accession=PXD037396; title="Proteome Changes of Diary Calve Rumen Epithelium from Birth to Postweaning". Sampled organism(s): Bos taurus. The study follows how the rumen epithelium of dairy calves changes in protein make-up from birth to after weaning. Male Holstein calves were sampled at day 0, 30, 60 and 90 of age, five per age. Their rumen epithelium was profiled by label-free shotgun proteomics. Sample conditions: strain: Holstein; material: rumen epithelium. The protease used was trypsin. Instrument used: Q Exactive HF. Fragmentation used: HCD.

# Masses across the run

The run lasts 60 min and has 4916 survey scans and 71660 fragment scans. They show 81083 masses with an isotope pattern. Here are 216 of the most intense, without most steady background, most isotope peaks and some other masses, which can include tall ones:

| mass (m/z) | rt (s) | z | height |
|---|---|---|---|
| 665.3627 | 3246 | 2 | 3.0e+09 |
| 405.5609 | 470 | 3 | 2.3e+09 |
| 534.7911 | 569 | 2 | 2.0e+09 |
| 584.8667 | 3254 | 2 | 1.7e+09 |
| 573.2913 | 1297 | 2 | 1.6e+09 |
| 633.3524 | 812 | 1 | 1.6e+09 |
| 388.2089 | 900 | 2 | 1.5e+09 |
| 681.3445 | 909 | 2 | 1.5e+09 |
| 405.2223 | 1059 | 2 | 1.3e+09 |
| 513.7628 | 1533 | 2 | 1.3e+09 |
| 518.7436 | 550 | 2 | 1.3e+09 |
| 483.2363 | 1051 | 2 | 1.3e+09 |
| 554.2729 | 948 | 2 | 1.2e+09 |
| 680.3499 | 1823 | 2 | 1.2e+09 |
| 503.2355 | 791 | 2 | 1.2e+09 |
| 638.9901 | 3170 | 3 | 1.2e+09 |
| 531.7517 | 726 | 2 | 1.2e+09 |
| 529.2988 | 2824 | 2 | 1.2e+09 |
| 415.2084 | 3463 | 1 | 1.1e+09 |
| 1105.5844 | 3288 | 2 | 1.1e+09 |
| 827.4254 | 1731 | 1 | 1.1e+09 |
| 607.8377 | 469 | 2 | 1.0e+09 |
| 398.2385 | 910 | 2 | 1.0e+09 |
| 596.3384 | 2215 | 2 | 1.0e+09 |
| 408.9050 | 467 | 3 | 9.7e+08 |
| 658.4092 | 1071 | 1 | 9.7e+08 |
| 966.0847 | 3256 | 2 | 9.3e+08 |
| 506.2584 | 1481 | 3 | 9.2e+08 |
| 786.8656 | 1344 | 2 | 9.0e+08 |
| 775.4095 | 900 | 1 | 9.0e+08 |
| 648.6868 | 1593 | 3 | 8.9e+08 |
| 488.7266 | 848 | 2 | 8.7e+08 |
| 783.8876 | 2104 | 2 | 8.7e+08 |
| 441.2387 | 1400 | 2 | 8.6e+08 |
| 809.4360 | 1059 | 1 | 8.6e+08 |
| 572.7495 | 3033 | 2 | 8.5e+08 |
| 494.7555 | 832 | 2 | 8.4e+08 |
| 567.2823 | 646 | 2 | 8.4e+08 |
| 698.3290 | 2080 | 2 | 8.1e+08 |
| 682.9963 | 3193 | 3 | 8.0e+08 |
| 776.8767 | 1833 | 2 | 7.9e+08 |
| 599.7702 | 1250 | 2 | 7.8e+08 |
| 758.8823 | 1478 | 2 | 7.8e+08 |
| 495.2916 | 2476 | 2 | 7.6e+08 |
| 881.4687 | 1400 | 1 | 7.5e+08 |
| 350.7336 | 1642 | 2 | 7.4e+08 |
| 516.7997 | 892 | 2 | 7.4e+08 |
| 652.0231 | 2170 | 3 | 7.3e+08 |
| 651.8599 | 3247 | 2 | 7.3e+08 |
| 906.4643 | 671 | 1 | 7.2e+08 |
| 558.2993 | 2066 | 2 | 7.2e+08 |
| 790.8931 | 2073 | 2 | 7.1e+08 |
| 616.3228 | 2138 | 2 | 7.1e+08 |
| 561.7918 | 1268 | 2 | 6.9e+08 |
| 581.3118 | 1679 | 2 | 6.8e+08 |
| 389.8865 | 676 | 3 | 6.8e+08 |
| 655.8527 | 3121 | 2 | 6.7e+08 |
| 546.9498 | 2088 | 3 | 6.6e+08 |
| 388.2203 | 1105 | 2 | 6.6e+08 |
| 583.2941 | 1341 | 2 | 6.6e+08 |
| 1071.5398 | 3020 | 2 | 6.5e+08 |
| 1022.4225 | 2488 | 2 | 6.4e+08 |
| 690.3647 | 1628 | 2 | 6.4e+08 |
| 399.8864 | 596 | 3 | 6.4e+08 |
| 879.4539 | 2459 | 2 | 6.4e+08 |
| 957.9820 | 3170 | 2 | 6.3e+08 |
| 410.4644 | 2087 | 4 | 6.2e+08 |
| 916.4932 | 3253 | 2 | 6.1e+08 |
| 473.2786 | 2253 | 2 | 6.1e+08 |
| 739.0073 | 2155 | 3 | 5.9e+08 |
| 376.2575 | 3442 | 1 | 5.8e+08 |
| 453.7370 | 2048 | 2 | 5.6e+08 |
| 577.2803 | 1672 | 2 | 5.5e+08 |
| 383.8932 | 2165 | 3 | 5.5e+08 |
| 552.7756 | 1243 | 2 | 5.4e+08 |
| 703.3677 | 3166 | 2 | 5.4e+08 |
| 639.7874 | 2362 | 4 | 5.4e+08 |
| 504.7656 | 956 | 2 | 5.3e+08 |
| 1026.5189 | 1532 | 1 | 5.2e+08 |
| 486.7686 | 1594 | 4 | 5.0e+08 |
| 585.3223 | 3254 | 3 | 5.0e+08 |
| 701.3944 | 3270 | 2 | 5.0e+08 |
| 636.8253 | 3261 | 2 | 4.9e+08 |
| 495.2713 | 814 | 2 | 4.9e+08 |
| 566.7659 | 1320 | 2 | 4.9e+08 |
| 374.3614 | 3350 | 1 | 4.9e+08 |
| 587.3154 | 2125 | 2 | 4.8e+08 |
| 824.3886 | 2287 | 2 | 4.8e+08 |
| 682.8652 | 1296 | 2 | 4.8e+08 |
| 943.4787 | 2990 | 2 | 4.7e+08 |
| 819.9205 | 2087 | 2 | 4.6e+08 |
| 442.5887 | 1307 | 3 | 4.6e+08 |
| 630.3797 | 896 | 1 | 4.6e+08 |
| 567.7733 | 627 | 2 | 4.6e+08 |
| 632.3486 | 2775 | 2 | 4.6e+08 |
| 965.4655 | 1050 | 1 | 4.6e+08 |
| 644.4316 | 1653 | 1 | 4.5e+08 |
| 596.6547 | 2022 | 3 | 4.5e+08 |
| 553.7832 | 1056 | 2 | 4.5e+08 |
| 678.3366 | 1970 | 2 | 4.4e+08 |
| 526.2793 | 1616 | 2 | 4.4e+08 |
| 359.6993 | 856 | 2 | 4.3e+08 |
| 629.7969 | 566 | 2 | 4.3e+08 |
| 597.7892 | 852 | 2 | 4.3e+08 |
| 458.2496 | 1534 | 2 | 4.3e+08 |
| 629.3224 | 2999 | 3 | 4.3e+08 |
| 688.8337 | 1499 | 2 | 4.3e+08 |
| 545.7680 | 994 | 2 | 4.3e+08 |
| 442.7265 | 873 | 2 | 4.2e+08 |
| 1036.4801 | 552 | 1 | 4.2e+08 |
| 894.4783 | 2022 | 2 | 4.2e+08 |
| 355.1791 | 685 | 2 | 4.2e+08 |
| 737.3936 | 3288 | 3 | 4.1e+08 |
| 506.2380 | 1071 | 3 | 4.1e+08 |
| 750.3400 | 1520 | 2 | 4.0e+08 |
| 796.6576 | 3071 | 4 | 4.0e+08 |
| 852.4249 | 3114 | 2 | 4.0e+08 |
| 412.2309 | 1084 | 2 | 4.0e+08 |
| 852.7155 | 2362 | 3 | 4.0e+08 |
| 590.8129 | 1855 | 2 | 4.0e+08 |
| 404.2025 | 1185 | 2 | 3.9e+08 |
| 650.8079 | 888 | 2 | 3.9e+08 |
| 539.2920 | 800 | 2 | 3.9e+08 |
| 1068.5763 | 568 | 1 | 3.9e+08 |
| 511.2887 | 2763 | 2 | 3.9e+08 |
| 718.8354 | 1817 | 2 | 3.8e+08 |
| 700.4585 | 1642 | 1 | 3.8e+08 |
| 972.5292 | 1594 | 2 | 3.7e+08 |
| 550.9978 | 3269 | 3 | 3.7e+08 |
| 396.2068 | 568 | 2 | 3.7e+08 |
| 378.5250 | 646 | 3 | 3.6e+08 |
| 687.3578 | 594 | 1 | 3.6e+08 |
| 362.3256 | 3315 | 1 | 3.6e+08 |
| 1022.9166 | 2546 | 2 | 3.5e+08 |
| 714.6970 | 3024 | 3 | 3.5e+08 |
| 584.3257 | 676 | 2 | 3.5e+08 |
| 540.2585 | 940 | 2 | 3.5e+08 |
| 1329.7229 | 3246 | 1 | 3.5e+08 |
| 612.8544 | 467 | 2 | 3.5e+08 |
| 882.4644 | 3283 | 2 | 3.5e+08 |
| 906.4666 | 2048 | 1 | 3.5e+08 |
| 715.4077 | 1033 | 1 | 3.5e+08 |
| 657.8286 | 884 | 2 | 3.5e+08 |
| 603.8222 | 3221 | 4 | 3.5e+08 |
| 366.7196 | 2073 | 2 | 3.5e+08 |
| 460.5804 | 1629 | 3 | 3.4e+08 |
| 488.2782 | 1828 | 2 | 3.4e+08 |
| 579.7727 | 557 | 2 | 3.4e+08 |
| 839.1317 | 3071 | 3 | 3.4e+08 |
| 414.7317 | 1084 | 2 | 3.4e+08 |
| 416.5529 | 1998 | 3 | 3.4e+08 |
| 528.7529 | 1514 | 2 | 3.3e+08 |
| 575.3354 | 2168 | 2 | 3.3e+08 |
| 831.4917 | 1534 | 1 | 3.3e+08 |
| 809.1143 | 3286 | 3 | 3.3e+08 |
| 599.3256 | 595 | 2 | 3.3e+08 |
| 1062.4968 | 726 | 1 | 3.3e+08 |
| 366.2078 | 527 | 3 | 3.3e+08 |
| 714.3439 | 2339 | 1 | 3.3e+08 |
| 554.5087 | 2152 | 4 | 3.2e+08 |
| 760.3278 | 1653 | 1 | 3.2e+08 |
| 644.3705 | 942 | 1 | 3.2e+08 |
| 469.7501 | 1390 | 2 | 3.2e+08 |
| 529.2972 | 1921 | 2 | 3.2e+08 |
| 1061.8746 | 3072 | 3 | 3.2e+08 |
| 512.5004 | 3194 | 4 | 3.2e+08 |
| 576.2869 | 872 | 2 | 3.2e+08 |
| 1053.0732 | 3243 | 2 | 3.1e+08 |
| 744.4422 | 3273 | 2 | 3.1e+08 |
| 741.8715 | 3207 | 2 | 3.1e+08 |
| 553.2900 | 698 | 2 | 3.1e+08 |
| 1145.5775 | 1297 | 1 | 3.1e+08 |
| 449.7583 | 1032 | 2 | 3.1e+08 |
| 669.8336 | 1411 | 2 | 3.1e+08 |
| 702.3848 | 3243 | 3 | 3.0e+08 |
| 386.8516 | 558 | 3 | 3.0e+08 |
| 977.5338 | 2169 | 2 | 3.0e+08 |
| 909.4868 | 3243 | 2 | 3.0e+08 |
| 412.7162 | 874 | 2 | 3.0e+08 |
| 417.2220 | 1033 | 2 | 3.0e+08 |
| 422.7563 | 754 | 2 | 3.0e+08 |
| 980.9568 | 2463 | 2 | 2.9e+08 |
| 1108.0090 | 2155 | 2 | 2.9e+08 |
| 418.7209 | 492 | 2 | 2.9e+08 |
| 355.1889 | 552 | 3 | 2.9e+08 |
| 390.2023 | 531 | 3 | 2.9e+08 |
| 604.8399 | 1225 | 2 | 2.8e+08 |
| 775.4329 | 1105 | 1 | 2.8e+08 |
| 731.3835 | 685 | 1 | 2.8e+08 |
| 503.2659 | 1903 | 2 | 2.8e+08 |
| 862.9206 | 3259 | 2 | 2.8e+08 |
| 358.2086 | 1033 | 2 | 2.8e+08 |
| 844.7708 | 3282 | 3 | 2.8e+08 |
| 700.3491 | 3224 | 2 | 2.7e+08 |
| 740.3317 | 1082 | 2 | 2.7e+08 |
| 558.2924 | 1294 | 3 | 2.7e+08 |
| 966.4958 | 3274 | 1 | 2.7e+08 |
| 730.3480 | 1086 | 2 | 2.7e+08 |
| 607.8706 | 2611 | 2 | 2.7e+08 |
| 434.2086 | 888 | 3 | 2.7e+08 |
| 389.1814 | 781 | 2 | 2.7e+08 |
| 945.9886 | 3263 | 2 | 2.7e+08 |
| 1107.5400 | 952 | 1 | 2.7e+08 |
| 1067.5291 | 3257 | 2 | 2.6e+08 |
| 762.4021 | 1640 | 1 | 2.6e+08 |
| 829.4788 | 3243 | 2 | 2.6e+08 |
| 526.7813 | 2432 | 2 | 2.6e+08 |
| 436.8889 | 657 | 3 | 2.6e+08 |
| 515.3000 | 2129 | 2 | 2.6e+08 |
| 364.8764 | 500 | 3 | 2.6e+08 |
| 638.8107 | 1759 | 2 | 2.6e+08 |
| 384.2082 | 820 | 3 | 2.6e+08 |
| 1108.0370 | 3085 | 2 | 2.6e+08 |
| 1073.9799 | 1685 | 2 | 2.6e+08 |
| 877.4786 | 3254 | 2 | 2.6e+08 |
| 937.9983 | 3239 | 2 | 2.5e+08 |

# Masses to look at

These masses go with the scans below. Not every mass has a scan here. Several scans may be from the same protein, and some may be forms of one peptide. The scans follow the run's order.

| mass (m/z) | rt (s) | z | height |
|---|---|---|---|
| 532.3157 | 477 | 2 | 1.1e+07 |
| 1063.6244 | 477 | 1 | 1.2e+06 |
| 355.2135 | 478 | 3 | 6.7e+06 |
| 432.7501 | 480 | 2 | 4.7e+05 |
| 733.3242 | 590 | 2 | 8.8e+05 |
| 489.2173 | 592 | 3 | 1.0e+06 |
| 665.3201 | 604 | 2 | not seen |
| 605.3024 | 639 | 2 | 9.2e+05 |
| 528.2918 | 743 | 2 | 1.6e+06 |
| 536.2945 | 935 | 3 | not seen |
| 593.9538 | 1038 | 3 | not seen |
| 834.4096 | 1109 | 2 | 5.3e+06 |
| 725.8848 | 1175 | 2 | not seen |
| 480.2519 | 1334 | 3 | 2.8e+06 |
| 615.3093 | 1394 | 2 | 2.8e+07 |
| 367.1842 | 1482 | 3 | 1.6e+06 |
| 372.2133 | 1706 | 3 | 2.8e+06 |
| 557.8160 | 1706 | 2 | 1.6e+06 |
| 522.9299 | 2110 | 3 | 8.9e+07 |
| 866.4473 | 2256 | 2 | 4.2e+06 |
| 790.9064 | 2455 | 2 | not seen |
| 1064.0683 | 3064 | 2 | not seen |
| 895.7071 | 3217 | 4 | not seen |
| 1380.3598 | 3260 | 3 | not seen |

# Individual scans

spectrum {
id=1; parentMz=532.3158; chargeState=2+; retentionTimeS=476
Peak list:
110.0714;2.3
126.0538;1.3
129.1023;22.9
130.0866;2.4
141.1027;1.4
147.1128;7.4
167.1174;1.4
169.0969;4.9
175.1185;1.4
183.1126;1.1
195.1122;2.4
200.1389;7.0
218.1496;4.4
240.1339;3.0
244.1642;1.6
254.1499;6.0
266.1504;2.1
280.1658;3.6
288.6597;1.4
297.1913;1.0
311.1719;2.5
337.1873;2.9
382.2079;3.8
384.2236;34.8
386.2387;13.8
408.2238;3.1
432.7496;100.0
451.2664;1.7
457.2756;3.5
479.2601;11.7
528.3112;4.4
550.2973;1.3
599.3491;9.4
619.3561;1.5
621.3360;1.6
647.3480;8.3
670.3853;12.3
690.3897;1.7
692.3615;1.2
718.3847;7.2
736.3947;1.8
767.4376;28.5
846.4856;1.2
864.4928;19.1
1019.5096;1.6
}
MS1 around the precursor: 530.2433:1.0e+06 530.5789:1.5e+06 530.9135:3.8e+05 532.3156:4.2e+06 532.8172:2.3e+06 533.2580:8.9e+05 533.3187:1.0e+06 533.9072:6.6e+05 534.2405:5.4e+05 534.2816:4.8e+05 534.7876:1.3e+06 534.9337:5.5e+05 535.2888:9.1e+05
Best match: AKPPAAAAPAAK
Est. probability: 0.99
Labelled peaks: 129.1023 -> y1-H2O, 130.0866 -> y1-NH3, 141.1027 -> PA-CO internal, 147.1128 -> y1, 167.1174 -> PP-CO internal, 169.0969 -> PA internal, 183.1126 -> b2-NH3, 195.1122 -> PP internal, 200.1389 -> b2, 218.1496 -> y2, 240.1339 -> PAA internal, 266.1504 -> PPA internal, 280.1658 -> b3-NH3, 297.1913 -> b3, 311.1719 -> PAAA internal, 337.1873 -> PPAA internal, 382.2079 -> PAAAA internal, 384.2236 -> y9 2+, 386.2387 -> y4, 408.2238 -> PPAAA internal, 432.7496 -> y10 2+, 457.2756 -> y5, 479.2601 -> PPAAAA internal, 528.3112 -> y6, 599.3491 -> y7, 670.3853 -> y8, 767.4376 -> y9, 846.4856 -> b10, 864.4928 -> y10

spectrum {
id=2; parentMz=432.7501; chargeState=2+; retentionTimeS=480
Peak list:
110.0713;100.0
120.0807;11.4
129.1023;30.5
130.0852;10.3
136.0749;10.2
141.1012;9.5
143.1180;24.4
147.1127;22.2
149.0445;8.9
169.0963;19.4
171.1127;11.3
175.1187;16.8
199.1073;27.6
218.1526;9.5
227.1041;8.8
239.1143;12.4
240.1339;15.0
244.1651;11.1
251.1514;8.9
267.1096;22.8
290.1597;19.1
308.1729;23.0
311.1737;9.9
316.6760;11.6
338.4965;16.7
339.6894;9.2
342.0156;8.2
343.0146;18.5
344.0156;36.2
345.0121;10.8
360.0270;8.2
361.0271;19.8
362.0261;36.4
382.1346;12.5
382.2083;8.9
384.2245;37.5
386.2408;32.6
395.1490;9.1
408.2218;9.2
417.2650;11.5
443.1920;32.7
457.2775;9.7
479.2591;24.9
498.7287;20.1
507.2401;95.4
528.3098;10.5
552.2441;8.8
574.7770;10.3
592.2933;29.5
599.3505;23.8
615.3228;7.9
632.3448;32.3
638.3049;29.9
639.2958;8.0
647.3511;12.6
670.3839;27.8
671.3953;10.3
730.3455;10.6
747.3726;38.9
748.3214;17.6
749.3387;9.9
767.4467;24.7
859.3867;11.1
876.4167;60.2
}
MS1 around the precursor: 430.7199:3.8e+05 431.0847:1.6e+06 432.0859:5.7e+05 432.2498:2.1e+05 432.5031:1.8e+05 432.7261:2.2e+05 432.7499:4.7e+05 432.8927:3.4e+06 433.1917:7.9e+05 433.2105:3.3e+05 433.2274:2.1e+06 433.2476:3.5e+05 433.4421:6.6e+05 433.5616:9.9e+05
Relative to scan 1, this peptide measures about 199.13 Da lighter. Recurring here: that scan's y2, y4, y5, y6, y7, y8, y9 and y9 2+. Shifted by that mass: that scan's b10 to 647.3511 (b8 here).
Best match: PPAAAAPAAK
Est. probability: 0.99
Labelled peaks: 129.1023 -> y1-H2O, 130.0852 -> y1-NH3, 147.1127 -> y1, 218.1526 -> y2, 384.2245 -> y9 2+, 386.2408 -> y4, 408.2218 -> b5, 457.2775 -> y5, 479.2591 -> b6, 528.3098 -> y6, 599.3505 -> y7, 647.3511 -> b8, 670.3839 -> y8, 767.4467 -> y9

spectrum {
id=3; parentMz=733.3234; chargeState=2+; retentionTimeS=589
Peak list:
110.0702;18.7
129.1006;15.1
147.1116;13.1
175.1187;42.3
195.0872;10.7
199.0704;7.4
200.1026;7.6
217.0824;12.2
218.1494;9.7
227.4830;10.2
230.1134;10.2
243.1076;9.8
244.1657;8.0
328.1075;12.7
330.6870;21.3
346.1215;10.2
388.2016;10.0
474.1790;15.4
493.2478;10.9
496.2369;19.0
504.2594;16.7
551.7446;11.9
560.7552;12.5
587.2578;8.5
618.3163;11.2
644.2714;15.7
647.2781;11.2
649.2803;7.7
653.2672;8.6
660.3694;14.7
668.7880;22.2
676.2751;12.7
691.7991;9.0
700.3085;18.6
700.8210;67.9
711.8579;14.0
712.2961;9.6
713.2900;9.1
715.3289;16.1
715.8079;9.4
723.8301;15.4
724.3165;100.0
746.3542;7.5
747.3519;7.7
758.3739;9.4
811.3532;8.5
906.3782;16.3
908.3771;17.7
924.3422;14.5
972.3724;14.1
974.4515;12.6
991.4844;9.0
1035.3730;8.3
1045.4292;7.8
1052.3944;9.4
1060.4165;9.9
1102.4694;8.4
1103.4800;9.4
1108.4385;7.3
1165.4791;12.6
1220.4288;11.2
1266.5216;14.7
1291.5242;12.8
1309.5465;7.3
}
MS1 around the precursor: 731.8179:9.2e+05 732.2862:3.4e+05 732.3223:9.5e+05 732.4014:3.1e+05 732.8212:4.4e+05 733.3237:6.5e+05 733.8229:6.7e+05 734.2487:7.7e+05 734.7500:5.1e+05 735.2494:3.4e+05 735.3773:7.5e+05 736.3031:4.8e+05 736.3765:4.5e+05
Best match: AQTLQSEDSEDSR
Est. probability: 0.98
Labelled peaks: 175.1187 -> y1, 200.1026 -> b2, 346.1215 -> y6-NH3 2+, 724.3165 -> parent-H2O 2+, 758.3739 -> b7, 924.3422 -> y8, 1035.3730 -> y9-NH3, 1052.3944 -> y9, 1165.4791 -> y10, 1266.5216 -> y11, 1291.5242 -> b12

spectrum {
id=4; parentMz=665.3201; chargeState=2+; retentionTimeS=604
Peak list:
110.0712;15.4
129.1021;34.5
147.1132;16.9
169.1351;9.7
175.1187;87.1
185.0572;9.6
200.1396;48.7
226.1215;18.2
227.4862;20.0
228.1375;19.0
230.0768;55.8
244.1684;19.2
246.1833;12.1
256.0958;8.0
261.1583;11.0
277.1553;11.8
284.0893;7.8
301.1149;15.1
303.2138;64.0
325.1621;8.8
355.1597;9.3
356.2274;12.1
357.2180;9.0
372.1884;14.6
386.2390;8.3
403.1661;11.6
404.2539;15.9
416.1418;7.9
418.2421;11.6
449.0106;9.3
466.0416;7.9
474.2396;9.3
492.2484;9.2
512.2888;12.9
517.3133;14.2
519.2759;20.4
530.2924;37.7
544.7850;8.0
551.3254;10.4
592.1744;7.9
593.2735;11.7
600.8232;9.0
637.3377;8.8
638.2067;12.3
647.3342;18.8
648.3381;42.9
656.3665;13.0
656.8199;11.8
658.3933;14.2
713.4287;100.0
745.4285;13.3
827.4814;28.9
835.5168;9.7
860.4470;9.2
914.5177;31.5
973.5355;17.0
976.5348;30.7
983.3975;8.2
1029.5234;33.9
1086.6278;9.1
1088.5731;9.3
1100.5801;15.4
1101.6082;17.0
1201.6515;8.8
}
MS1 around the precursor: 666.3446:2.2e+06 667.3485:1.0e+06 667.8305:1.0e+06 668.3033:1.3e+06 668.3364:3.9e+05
Best match: DNADSNPVVDKR
Est. probability: 0.99
Labelled peaks: 175.1187 -> y1, 230.0768 -> b2, 284.0893 -> b3-NH3, 301.1149 -> b3, 303.2138 -> y2, 357.2180 -> y6 2+, 416.1418 -> b4, 418.2421 -> y3, 517.3133 -> y4, 656.8199 -> parent-NH3 2+, 713.4287 -> y6, 827.4814 -> y7, 914.5177 -> y8, 1029.5234 -> y9, 1100.5801 -> y10

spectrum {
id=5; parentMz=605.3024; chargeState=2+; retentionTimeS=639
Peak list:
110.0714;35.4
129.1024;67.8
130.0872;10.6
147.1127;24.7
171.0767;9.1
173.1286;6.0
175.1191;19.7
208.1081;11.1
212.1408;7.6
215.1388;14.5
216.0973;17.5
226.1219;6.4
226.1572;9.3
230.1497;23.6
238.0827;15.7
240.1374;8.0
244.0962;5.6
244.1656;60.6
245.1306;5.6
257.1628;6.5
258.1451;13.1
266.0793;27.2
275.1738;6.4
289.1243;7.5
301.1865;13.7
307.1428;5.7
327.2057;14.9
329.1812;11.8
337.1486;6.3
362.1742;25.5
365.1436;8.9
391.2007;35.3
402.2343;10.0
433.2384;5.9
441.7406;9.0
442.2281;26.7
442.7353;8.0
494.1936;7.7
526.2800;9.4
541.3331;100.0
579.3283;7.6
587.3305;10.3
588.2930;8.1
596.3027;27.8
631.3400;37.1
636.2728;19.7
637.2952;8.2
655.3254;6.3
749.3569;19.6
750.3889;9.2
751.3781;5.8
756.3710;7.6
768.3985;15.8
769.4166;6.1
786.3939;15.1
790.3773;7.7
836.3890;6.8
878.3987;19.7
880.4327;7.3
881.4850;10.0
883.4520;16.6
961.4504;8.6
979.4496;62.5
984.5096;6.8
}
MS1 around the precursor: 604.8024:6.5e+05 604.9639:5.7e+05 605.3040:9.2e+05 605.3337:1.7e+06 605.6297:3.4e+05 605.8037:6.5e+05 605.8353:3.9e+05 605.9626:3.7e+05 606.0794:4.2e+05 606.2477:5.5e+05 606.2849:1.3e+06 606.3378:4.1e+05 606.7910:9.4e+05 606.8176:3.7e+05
Best match: TKTEISEMNR with an M+1 precursor
Est. probability: 0.90
Labelled peaks: 175.1191 -> y1, 212.1408 -> b2-H2O, 230.1497 -> b2, 442.2281 -> b4-H2O, 636.2728 -> y5, 749.3569 -> y6, 878.3987 -> y7, 961.4504 -> y8-H2O, 979.4496 -> y8

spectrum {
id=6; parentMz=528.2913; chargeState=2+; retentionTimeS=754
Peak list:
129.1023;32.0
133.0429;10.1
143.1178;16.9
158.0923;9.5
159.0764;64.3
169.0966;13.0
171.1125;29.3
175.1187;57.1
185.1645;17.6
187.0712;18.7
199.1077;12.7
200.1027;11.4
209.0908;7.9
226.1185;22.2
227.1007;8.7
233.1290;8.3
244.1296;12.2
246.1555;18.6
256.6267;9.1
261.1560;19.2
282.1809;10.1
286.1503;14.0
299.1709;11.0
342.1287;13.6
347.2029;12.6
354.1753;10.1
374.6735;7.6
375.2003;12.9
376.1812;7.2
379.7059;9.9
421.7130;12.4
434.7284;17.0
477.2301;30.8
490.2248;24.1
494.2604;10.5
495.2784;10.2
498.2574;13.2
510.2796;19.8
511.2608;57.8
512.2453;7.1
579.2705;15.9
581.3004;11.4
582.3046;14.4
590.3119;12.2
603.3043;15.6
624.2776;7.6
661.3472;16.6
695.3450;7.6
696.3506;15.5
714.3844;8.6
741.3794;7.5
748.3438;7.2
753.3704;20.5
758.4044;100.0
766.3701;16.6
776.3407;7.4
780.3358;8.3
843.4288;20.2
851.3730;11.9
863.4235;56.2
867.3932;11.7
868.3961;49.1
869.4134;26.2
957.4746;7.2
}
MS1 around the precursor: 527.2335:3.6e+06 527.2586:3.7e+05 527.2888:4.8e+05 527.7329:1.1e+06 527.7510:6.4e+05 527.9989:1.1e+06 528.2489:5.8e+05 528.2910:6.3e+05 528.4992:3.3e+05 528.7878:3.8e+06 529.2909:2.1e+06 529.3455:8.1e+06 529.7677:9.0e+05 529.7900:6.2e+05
Best match: LVEAQTPAAR
Est. probability: 0.40
Alternative assignments: another sequence or form (0.60)
Labelled peaks: 158.0923 -> y1-NH3, 175.1187 -> y1, 185.1645 -> a2, 246.1555 -> y2, 498.2574 -> y5-NH3, 714.3844 -> y7, 843.4288 -> y8
Likely also present: VAQPAITDNK (2+, m/z 528.79): 171.1125 -> b2, 261.1560 -> y2, 299.1709 -> b3, 376.1812 -> y3, 477.2301 -> y4, 590.3119 -> y5, 661.3472 -> y6, 758.4044 -> y7

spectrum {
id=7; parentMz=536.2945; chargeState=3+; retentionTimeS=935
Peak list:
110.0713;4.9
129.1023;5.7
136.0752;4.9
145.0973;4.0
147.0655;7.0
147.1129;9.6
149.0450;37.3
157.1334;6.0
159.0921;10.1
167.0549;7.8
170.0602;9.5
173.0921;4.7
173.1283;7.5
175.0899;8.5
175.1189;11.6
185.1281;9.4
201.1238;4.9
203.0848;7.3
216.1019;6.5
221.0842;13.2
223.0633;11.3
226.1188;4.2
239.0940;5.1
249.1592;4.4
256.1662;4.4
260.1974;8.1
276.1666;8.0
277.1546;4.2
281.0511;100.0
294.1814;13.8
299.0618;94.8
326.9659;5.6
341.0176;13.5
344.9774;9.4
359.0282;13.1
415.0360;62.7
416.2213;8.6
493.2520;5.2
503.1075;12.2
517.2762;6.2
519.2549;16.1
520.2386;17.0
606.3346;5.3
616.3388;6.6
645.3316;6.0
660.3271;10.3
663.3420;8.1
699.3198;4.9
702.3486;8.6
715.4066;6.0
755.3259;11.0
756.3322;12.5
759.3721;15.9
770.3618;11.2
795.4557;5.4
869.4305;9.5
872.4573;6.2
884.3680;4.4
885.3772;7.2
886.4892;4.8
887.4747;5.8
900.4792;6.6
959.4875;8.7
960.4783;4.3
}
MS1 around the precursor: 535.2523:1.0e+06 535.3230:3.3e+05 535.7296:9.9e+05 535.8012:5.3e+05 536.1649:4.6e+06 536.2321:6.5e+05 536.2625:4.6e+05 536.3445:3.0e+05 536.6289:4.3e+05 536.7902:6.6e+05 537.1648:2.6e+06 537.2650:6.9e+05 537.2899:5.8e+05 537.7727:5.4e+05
Best match: IHNQIPQITSDGKR
Est. probability: 0.90
Labelled peaks: 110.0713 -> H immonium, 175.1189 -> y1, 493.2520 -> b4, 606.3346 -> b5, 645.3316 -> y6-H2O, 663.3420 -> y6

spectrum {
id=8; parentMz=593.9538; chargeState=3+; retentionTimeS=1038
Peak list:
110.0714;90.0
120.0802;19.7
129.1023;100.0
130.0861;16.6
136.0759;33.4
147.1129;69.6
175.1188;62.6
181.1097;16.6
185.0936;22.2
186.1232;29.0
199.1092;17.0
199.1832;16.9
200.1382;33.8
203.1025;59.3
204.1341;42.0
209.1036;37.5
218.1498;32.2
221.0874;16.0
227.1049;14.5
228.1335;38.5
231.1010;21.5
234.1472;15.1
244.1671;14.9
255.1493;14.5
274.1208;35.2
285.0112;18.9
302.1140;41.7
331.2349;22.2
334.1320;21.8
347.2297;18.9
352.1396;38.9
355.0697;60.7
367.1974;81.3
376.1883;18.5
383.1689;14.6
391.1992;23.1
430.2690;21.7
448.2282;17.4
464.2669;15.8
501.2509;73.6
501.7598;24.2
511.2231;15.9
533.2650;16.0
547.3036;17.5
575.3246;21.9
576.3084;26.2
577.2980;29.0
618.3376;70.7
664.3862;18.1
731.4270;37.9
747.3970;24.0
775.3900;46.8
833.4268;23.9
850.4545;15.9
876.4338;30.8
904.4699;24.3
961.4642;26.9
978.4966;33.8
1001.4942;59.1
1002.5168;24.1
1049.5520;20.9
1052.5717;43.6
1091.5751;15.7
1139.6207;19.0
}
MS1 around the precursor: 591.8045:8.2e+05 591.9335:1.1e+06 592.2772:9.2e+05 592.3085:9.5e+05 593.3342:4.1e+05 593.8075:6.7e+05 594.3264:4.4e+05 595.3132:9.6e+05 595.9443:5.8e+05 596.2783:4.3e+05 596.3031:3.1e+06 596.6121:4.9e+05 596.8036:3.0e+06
Best match: TESEGHSPSHLAVLC[Carbamidomethyl]R
Est. probability: 0.99
Labelled peaks: 110.0714 -> H immonium, 175.1188 -> y1, 203.1025 -> a2, 231.1010 -> b2, 448.2282 -> y3, 547.3036 -> y4, 618.3376 -> y5, 731.4270 -> y6, 775.3900 -> y14 2+, 1052.5717 -> y9, 1139.6207 -> y10

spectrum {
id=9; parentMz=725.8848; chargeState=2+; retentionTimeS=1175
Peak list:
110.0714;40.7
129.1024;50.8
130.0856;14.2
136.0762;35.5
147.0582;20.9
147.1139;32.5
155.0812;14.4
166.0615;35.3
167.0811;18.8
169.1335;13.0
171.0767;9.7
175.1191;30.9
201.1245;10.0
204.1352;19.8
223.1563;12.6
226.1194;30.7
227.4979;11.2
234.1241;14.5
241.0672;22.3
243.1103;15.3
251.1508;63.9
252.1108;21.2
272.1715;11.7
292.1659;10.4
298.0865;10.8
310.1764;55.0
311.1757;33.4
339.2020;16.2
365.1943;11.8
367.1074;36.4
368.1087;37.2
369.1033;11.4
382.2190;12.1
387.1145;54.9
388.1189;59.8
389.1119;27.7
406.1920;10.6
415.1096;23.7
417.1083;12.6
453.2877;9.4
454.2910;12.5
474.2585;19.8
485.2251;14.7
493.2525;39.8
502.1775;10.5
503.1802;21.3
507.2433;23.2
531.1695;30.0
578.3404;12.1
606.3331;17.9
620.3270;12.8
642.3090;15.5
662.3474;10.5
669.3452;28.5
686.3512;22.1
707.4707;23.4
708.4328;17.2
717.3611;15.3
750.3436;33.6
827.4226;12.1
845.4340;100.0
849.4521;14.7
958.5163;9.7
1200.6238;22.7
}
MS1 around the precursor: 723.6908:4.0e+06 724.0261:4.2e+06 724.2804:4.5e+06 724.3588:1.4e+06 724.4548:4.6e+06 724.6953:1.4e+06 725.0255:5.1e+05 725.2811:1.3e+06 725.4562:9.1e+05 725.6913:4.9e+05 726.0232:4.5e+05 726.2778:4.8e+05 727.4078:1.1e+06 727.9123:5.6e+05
Against scan 7, the neutral mass is about 156.11 Da lighter. The peaks in common include scan 7's b4 and b5. Moved by the same mass: that scan's y6 to 507.2433 (y5 here).
Best match: IHNQIPQITSDGK
Est. probability: 0.99
Labelled peaks: 110.0714 -> H immonium, 129.1024 -> y1-H2O, 130.0856 -> y1-NH3, 147.1139 -> y1, 204.1352 -> y2, 223.1563 -> a2, 251.1508 -> b2, 339.2020 -> QIP internal, 365.1943 -> b3, 406.1920 -> y4, 493.2525 -> b4, 507.2433 -> y5, 578.3404 -> a5, 606.3331 -> b5, 620.3270 -> y6, 642.3090 -> PQITSD internal, 669.3452 -> y12 2+, 686.3512 -> b6-NH3, 717.3611 -> parent-NH3 2+, 827.4226 -> y8-H2O, 845.4340 -> y8, 958.5163 -> y9, 1200.6238 -> y11

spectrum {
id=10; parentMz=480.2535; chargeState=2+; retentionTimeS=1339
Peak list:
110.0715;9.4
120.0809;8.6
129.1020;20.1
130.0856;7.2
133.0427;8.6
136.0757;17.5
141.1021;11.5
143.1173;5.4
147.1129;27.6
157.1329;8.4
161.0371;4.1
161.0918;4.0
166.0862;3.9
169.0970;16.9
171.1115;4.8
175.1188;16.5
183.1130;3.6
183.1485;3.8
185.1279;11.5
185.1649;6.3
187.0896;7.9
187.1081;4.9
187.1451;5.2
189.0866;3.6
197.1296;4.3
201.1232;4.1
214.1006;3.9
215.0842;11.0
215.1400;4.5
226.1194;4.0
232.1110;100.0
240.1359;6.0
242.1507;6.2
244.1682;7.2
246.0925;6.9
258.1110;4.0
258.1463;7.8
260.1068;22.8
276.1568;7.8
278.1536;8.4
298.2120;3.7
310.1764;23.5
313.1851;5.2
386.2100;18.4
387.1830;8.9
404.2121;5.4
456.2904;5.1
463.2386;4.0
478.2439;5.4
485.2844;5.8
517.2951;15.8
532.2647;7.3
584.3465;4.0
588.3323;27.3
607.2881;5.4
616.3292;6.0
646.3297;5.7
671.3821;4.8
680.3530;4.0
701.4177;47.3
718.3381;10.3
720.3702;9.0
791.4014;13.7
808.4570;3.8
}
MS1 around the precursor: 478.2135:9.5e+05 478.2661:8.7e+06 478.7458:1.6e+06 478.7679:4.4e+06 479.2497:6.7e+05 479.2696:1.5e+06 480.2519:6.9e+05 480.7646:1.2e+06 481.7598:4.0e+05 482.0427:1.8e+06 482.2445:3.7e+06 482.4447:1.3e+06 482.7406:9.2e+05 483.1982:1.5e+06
Best match: APALEAMTR
Est. probability: 0.90
Labelled peaks: 141.1021 -> a2, 169.0970 -> b2, 175.1188 -> y1, 240.1359 -> b3, 478.2439 -> y4, 607.2881 -> y5, 720.3702 -> y6, 791.4014 -> y7

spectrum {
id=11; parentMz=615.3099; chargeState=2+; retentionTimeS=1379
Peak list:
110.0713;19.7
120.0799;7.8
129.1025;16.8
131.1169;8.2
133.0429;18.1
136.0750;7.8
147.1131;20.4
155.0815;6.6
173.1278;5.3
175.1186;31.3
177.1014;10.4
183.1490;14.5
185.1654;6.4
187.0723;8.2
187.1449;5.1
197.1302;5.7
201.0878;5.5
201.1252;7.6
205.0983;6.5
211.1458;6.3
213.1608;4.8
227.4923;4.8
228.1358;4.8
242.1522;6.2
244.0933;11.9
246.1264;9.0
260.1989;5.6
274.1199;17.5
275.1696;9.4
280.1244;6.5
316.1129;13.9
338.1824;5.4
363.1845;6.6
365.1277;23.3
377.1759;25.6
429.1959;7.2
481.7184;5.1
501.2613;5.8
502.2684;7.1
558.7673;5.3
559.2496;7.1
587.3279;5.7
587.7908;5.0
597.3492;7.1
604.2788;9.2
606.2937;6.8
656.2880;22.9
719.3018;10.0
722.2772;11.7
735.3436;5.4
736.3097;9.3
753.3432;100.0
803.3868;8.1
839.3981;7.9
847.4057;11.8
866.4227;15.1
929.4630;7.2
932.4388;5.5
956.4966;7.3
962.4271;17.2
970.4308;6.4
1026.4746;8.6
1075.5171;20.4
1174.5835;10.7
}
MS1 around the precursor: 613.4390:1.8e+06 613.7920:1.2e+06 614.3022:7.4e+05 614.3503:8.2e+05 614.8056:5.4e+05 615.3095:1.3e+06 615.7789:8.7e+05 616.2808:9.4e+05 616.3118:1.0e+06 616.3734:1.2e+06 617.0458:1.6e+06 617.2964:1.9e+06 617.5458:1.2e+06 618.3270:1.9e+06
Best match: IC[Carbamidomethyl]SHVQNMIK
Est. probability: 0.70
Alternative assignments: another sequence or form (0.30)
Labelled peaks: 110.0713 -> H immonium, 129.1025 -> y1-H2O, 133.0429 -> C(cam) immonium, 147.1131 -> y1, 246.1264 -> a2, 260.1989 -> y2, 274.1199 -> b2, 558.7673 -> y9 2+, 606.2937 -> parent-H2O 2+, 839.3981 -> b7, 956.4966 -> y8, 970.4308 -> b8

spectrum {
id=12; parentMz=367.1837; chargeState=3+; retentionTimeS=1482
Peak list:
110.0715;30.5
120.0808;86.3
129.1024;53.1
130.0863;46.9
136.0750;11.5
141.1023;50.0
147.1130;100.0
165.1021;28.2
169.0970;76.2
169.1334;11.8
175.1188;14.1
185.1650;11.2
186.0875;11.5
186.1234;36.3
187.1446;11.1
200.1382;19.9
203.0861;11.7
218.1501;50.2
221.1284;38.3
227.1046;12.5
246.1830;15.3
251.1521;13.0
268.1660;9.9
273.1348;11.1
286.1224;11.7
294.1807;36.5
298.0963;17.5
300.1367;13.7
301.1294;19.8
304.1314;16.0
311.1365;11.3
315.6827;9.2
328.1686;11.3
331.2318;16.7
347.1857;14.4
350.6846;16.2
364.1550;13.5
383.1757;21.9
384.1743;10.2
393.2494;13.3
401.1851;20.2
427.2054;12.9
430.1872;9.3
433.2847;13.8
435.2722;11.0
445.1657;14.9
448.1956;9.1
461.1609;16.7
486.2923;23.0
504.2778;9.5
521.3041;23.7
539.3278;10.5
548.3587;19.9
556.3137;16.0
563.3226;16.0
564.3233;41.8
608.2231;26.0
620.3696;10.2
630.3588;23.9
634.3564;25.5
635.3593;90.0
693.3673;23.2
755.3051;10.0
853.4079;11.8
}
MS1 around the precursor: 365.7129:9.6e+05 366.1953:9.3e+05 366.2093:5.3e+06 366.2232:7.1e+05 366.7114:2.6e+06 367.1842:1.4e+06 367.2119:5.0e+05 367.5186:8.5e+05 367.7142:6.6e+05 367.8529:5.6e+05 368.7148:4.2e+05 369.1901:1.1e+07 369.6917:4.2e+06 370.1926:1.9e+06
Best match: VFC[Carbamidomethyl]HYFVK
Est. probability: 0.99
Labelled peaks: 110.0715 -> H immonium, 120.0808 -> F immonium, 129.1024 -> y1-H2O, 130.0863 -> y1-NH3, 136.0750 -> Y immonium, 147.1130 -> y1, 246.1830 -> y2, 347.1857 -> y5 2+, 393.2494 -> y3, 427.2054 -> y6 2+, 445.1657 -> FC[Carbamidomethyl]H internal, 448.1956 -> HYF internal, 461.1609 -> C[Carbamidomethyl]HY internal, 556.3137 -> y4, 693.3673 -> y5, 853.4079 -> y6

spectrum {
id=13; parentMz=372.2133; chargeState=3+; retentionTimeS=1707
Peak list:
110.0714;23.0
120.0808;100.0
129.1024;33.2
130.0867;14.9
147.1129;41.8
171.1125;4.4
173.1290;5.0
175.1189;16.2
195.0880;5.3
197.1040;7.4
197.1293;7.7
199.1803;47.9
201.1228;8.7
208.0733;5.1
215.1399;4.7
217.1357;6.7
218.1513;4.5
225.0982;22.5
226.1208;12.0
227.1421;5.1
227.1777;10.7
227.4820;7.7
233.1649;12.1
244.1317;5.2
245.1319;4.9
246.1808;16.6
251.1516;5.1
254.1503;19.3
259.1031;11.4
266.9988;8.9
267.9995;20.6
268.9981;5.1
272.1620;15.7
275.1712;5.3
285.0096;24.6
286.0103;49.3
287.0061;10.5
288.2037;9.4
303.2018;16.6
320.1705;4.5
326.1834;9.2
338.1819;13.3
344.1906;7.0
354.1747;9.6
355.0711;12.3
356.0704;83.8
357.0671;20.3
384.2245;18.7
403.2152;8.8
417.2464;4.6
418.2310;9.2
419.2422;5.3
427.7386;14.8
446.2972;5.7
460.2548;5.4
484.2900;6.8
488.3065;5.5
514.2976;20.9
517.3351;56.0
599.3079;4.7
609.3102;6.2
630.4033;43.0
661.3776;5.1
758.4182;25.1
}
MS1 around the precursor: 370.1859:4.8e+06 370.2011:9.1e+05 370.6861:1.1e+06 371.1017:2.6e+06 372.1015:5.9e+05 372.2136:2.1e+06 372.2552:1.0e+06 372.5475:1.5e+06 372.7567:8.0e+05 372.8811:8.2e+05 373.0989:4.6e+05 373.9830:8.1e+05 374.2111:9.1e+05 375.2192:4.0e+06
Best match: FLSHLVDGVK
Est. probability: 0.99
Labelled peaks: 110.0714 -> H immonium, 120.0808 -> F immonium, 129.1024 -> y1-H2O, 130.0867 -> y1-NH3, 147.1129 -> y1, 233.1649 -> a2, 246.1808 -> y2, 303.2018 -> y3, 320.1705 -> LSH-H2O internal, 338.1819 -> LSH internal, 384.2245 -> y7 2+, 418.2310 -> y4, 427.7386 -> y8 2+, 484.2900 -> y9 2+

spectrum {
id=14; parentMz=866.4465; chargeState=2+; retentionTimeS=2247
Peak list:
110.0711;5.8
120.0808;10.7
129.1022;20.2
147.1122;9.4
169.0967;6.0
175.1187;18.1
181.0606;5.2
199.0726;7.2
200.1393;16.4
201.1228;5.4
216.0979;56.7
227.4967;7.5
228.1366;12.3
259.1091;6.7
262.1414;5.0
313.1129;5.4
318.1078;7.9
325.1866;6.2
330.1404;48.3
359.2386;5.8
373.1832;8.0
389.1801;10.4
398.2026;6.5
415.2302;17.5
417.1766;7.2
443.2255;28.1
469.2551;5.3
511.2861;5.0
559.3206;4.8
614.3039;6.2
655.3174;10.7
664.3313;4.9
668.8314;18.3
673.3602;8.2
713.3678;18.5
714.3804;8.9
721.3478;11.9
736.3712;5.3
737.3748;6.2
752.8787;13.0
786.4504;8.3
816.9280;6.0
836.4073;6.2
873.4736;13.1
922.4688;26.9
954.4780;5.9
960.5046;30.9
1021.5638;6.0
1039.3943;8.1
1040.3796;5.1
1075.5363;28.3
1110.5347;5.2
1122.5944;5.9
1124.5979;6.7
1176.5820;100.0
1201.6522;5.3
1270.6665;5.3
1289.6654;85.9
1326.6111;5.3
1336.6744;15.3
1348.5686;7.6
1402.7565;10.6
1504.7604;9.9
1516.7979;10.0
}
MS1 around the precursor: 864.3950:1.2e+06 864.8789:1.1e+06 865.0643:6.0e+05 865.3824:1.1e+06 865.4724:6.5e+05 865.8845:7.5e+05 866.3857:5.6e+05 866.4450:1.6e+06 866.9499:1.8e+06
Best match: SQNIITDSSLNAEAIR
Est. probability: 0.99
Labelled peaks: 175.1187 -> y1, 199.0726 -> b2-NH3, 201.1228 -> SL internal, 216.0979 -> b2, 313.1129 -> b3-NH3, 330.1404 -> b3, 359.2386 -> y3, 415.2302 -> a4, 443.2255 -> b4, 559.3206 -> y5, 673.3602 -> y6, 786.4504 -> y7, 873.4736 -> y8, 960.5046 -> y9, 1075.5363 -> y10, 1176.5820 -> y11, 1289.6654 -> y12, 1402.7565 -> y13, 1516.7979 -> y14
Likely also present: YKGQHVPGSPFQFTVGPLGEGGAHK (3+, m/z 865.77): 147.1122 -> y1, 614.3039 -> b5, 655.3174 -> y7, 713.3678 -> b6, 922.4688 -> y10, 954.4780 -> b9, 1122.5944 -> y12

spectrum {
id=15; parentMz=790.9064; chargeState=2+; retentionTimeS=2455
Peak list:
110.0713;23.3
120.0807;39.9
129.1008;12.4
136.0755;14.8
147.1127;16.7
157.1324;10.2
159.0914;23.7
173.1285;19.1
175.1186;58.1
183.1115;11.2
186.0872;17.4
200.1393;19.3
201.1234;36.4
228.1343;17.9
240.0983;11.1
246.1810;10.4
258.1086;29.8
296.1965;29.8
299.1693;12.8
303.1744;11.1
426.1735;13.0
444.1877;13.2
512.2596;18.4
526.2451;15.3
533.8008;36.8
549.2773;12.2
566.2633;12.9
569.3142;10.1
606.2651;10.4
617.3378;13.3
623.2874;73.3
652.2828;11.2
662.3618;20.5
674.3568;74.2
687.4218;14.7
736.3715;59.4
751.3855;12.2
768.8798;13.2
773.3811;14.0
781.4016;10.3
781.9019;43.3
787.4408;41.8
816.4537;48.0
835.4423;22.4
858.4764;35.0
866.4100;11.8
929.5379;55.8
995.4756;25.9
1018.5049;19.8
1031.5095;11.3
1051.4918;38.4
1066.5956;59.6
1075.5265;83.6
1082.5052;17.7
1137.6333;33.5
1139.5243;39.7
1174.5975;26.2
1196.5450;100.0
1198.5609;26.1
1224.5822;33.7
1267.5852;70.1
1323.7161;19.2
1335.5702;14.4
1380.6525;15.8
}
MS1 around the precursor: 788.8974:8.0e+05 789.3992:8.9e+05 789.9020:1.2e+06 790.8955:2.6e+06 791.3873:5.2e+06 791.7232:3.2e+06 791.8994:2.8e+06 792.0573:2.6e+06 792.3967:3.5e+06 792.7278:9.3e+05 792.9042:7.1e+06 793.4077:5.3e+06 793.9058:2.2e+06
Best match: EQWAHLEQLSAIR
Est. probability: 0.99
Labelled peaks: 110.0713 -> H immonium, 159.0914 -> W immonium, 175.1186 -> y1, 240.0983 -> b2-H2O, 258.1086 -> b2, 426.1735 -> b3-H2O, 444.1877 -> b3, 533.8008 -> y9 2+, 569.3142 -> y10 2+, 652.2828 -> b5, 662.3618 -> y11 2+, 687.4218 -> y6, 781.9019 -> parent-H2O 2+, 816.4537 -> y7, 929.5379 -> y8, 1066.5956 -> y9, 1137.6333 -> y10, 1323.7161 -> y11

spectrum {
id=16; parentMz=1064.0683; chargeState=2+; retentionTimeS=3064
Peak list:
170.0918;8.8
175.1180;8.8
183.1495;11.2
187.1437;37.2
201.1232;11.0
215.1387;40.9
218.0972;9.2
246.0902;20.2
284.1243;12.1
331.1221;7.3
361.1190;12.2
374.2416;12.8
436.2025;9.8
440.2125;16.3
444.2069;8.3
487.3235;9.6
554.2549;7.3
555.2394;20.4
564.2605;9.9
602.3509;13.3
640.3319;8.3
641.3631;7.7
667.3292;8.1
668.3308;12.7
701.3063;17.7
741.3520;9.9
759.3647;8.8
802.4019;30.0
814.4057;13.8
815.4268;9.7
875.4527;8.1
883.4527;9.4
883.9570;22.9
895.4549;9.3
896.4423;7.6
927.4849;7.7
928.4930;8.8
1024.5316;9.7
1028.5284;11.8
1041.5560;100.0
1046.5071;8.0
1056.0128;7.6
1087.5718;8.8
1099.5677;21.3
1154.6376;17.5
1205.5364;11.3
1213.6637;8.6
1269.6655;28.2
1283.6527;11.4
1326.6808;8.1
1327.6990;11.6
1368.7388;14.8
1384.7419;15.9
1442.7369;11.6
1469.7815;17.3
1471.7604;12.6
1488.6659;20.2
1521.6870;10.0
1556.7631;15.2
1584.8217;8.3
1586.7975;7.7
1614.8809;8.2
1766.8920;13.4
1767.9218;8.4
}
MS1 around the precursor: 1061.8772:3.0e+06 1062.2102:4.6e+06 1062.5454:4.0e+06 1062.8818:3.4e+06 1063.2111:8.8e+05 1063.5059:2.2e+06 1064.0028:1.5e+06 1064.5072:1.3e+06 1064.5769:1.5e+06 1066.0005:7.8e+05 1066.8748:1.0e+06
Best match: TILSNQTVDIPENVDINLK with an M+1 precursor
Est. probability: 0.75
Alternative assignments: TILSN[Deamidated]QTVDIPENVDINLK (0.10); another sequence or form (0.15)
Either deamidation, or the instrument picked a heavier isotope.
Labelled peaks, taking the likeliest candidate: 187.1437 -> a2, 215.1387 -> b2, 374.2416 -> y3, 440.2125 -> PENV internal, 444.2069 -> QTVD internal, 487.3235 -> y4, 555.2394 -> PENVD internal, 602.3509 -> y5, 640.3319 -> b6-NH3, 927.4849 -> y8-NH3, 928.4930 -> y8-NH3 isotope, 1024.5316 -> y9-NH3, 1041.5560 -> y9, 1154.6376 -> y10, 1269.6655 -> y11, 1368.7388 -> y12, 1469.7815 -> y13

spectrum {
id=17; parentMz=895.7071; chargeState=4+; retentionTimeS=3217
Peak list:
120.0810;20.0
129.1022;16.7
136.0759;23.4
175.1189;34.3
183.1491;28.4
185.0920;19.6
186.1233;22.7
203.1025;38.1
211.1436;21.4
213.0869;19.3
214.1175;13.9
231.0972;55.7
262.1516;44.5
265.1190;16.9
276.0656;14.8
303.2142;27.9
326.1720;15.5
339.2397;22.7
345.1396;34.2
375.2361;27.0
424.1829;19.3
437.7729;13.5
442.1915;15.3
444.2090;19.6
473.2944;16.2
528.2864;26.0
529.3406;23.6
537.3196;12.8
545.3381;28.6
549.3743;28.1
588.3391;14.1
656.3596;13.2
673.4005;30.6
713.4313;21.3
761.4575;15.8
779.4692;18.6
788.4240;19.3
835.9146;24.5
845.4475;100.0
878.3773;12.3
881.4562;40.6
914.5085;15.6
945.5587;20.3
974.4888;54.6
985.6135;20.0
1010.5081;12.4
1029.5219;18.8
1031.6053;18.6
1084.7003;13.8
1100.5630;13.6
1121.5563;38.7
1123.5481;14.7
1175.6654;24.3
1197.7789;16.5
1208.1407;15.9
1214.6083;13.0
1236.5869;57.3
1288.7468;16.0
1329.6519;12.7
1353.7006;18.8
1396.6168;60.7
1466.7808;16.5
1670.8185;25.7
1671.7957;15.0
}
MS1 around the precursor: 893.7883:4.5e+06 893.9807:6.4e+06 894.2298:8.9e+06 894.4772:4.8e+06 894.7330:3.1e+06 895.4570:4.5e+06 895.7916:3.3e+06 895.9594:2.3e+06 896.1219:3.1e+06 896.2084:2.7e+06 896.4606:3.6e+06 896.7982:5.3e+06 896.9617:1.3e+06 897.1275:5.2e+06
Compared with scan 4, the neutral mass is about 2250.17 Da heavier. The peaks in common include scan 4's y1, y2, y6, y8, y9 and y10.
Best match: TENVLVDEPLIHATTYIPLMDNADSNPVVDKR
Est. probability: 0.90
Labelled peaks: 136.0759 -> Y immonium, 175.1189 -> y1, 203.1025 -> a2, 213.0869 -> b2-H2O, 231.0972 -> b2, 303.2142 -> y2, 345.1396 -> b3, 444.2090 -> b4, 656.3596 -> b6, 713.4313 -> y6, 835.9146 -> y15 2+, 914.5085 -> y8, 1029.5219 -> y9, 1100.5630 -> y10, 1214.6083 -> y11, 1329.6519 -> y12, 1670.8185 -> y15
Likely also present: ETPLKPIPVEALC[Carbamidomethyl]DFEGDQGLISR (3+, m/z 895.45): 262.1516 -> y2, 375.2361 -> y3, 545.3381 -> y5, 673.4005 -> y6, 779.4692 -> b7, 788.4240 -> y7, 845.4475 -> y8, 974.4888 -> y9, 1121.5563 -> y10, 1175.6654 -> b11, 1236.5869 -> y11, 1288.7468 -> b12, 1396.6168 -> y12

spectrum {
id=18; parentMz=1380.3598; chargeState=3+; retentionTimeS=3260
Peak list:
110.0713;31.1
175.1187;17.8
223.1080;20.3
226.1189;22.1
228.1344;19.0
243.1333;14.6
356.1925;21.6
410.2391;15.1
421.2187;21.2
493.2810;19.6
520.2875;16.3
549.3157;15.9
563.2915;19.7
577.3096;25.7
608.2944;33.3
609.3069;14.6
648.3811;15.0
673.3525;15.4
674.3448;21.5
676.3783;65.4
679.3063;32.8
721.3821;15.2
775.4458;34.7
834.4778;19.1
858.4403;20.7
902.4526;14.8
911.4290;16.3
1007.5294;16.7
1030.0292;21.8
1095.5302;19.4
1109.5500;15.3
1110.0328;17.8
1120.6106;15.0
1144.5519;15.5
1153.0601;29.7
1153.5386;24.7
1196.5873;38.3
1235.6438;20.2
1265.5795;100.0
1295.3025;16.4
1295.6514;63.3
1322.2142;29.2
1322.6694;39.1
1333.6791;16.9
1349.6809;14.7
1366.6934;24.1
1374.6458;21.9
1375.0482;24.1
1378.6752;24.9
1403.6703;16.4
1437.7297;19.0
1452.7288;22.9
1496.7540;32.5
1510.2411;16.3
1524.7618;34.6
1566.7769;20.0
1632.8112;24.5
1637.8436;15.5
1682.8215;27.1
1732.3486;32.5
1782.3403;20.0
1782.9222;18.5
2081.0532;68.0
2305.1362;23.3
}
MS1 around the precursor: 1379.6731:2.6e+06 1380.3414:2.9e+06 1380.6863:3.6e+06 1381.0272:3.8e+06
Best match: AALPSHVVTMLDNFPTNLHPMSQLSAAVTALNSESTFAR
Est. probability: 0.99
Labelled peaks: 110.0713 -> H immonium, 175.1187 -> y1, 228.1344 -> NL internal, 421.2187 -> PSHV internal, 520.2875 -> PSHVV internal, 549.3157 -> a6, 563.2915 -> y5-H2O, 577.3096 -> b6, 648.3811 -> a7, 676.3783 -> b7, 775.4458 -> b8, 911.4290 -> y8, 1007.5294 -> b10, 1030.0292 -> b19 2+, 1095.5302 -> y10, 1109.5500 -> y21 2+, 1120.6106 -> b11, 1196.5873 -> y11, 1235.6438 -> b12, 1295.3025 -> y36 3+, 1295.6514 -> y12, 1349.6809 -> b13, 1366.6934 -> y13, 1378.6752 -> b26-NH3 2+, 1437.7297 -> y14, 1452.7288 -> y27 2+, 1496.7540 -> b14, 1510.2411 -> y28 2+, 1524.7618 -> y15, 1566.7769 -> y29 2+, 1637.8436 -> y16, 1682.8215 -> y31 2+, 1732.3486 -> y32 2+, 2081.0532 -> y20

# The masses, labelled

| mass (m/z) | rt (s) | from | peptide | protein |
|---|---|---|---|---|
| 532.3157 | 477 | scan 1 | AKPPAAAAPAAK | RPL29 |
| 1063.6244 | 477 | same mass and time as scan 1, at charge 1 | AKPPAAAAPAAK | RPL29 |
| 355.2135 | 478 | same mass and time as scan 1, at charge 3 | AKPPAAAAPAAK | RPL29 |
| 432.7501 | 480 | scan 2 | PPAAAAPAAK | RPL29 |
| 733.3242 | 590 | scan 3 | AQTLQSEDSEDSR | RIOX1 |
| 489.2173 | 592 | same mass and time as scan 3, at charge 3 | AQTLQSEDSEDSR | RIOX1 |
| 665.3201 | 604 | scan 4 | DNADSNPVVDKR | KTN1 |
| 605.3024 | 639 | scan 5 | TKTEISEMNR with an M+1 precursor | KRT8 (or a close relative) |
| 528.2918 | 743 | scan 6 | LVEAQTPAAR (only a guess) | RIOX1, if the peptide is right |
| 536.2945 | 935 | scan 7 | IHNQIPQITSDGKR | DDX1 |
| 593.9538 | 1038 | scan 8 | TESEGHSPSHLAVLC[Carbamidomethyl]R | CROT |
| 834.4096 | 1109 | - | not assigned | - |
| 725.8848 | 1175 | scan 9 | IHNQIPQITSDGK | DDX1 |
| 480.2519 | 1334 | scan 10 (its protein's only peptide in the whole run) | APALEAMTR | DNMBP (rests on one peptide) |
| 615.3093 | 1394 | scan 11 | IC[Carbamidomethyl]SHVQNMIK (uncertain) | RPL9, if the peptide is right |
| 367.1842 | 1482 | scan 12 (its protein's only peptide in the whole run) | VFC[Carbamidomethyl]HYFVK | MRPL22 (rests on one peptide) |
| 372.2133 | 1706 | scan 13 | FLSHLVDGVK | XPO7 |
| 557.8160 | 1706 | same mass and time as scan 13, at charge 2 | FLSHLVDGVK | XPO7 |
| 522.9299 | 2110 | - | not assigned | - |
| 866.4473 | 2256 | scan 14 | SQNIITDSSLNAEAIR | SPTBN1 |
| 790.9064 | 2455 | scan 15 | EQWAHLEQLSAIR | SPTBN1 |
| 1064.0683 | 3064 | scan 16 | TILSNQTVDIPENVDINLK with an M+1 precursor (uncertain) | RPL9 |
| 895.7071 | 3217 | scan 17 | TENVLVDEPLIHATTYIPLMDNADSNPVVDKR | KTN1 |
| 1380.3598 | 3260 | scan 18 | AALPSHVVTMLDNFPTNLHPMSQLSAAVTALNSESTFAR | CS |

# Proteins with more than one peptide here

- Scans 1 and 2: 2 peptides of Large ribosomal subunit protein eL29 (RPL29, Q58DW3). These scans cover residues 131-142 of its 152 residues.
- Scans 4 and 17: 2 peptides of Kinectin 1 (KTN1, A0AAA9SFW6). These scans cover residues 218-249 of its 1357 residues.
- Scans 7 and 9: 2 peptides of ATP-dependent RNA helicase DDX1 (DDX1, Q0IIK5). These scans cover residues 387-400 of its 740 residues.
- Scans 14 and 15: 2 peptides of Spectrin beta chain (SPTBN1, A0A3Q1MXU7). These scans cover residues 724-736 and 1548-1563 of its 2363 residues.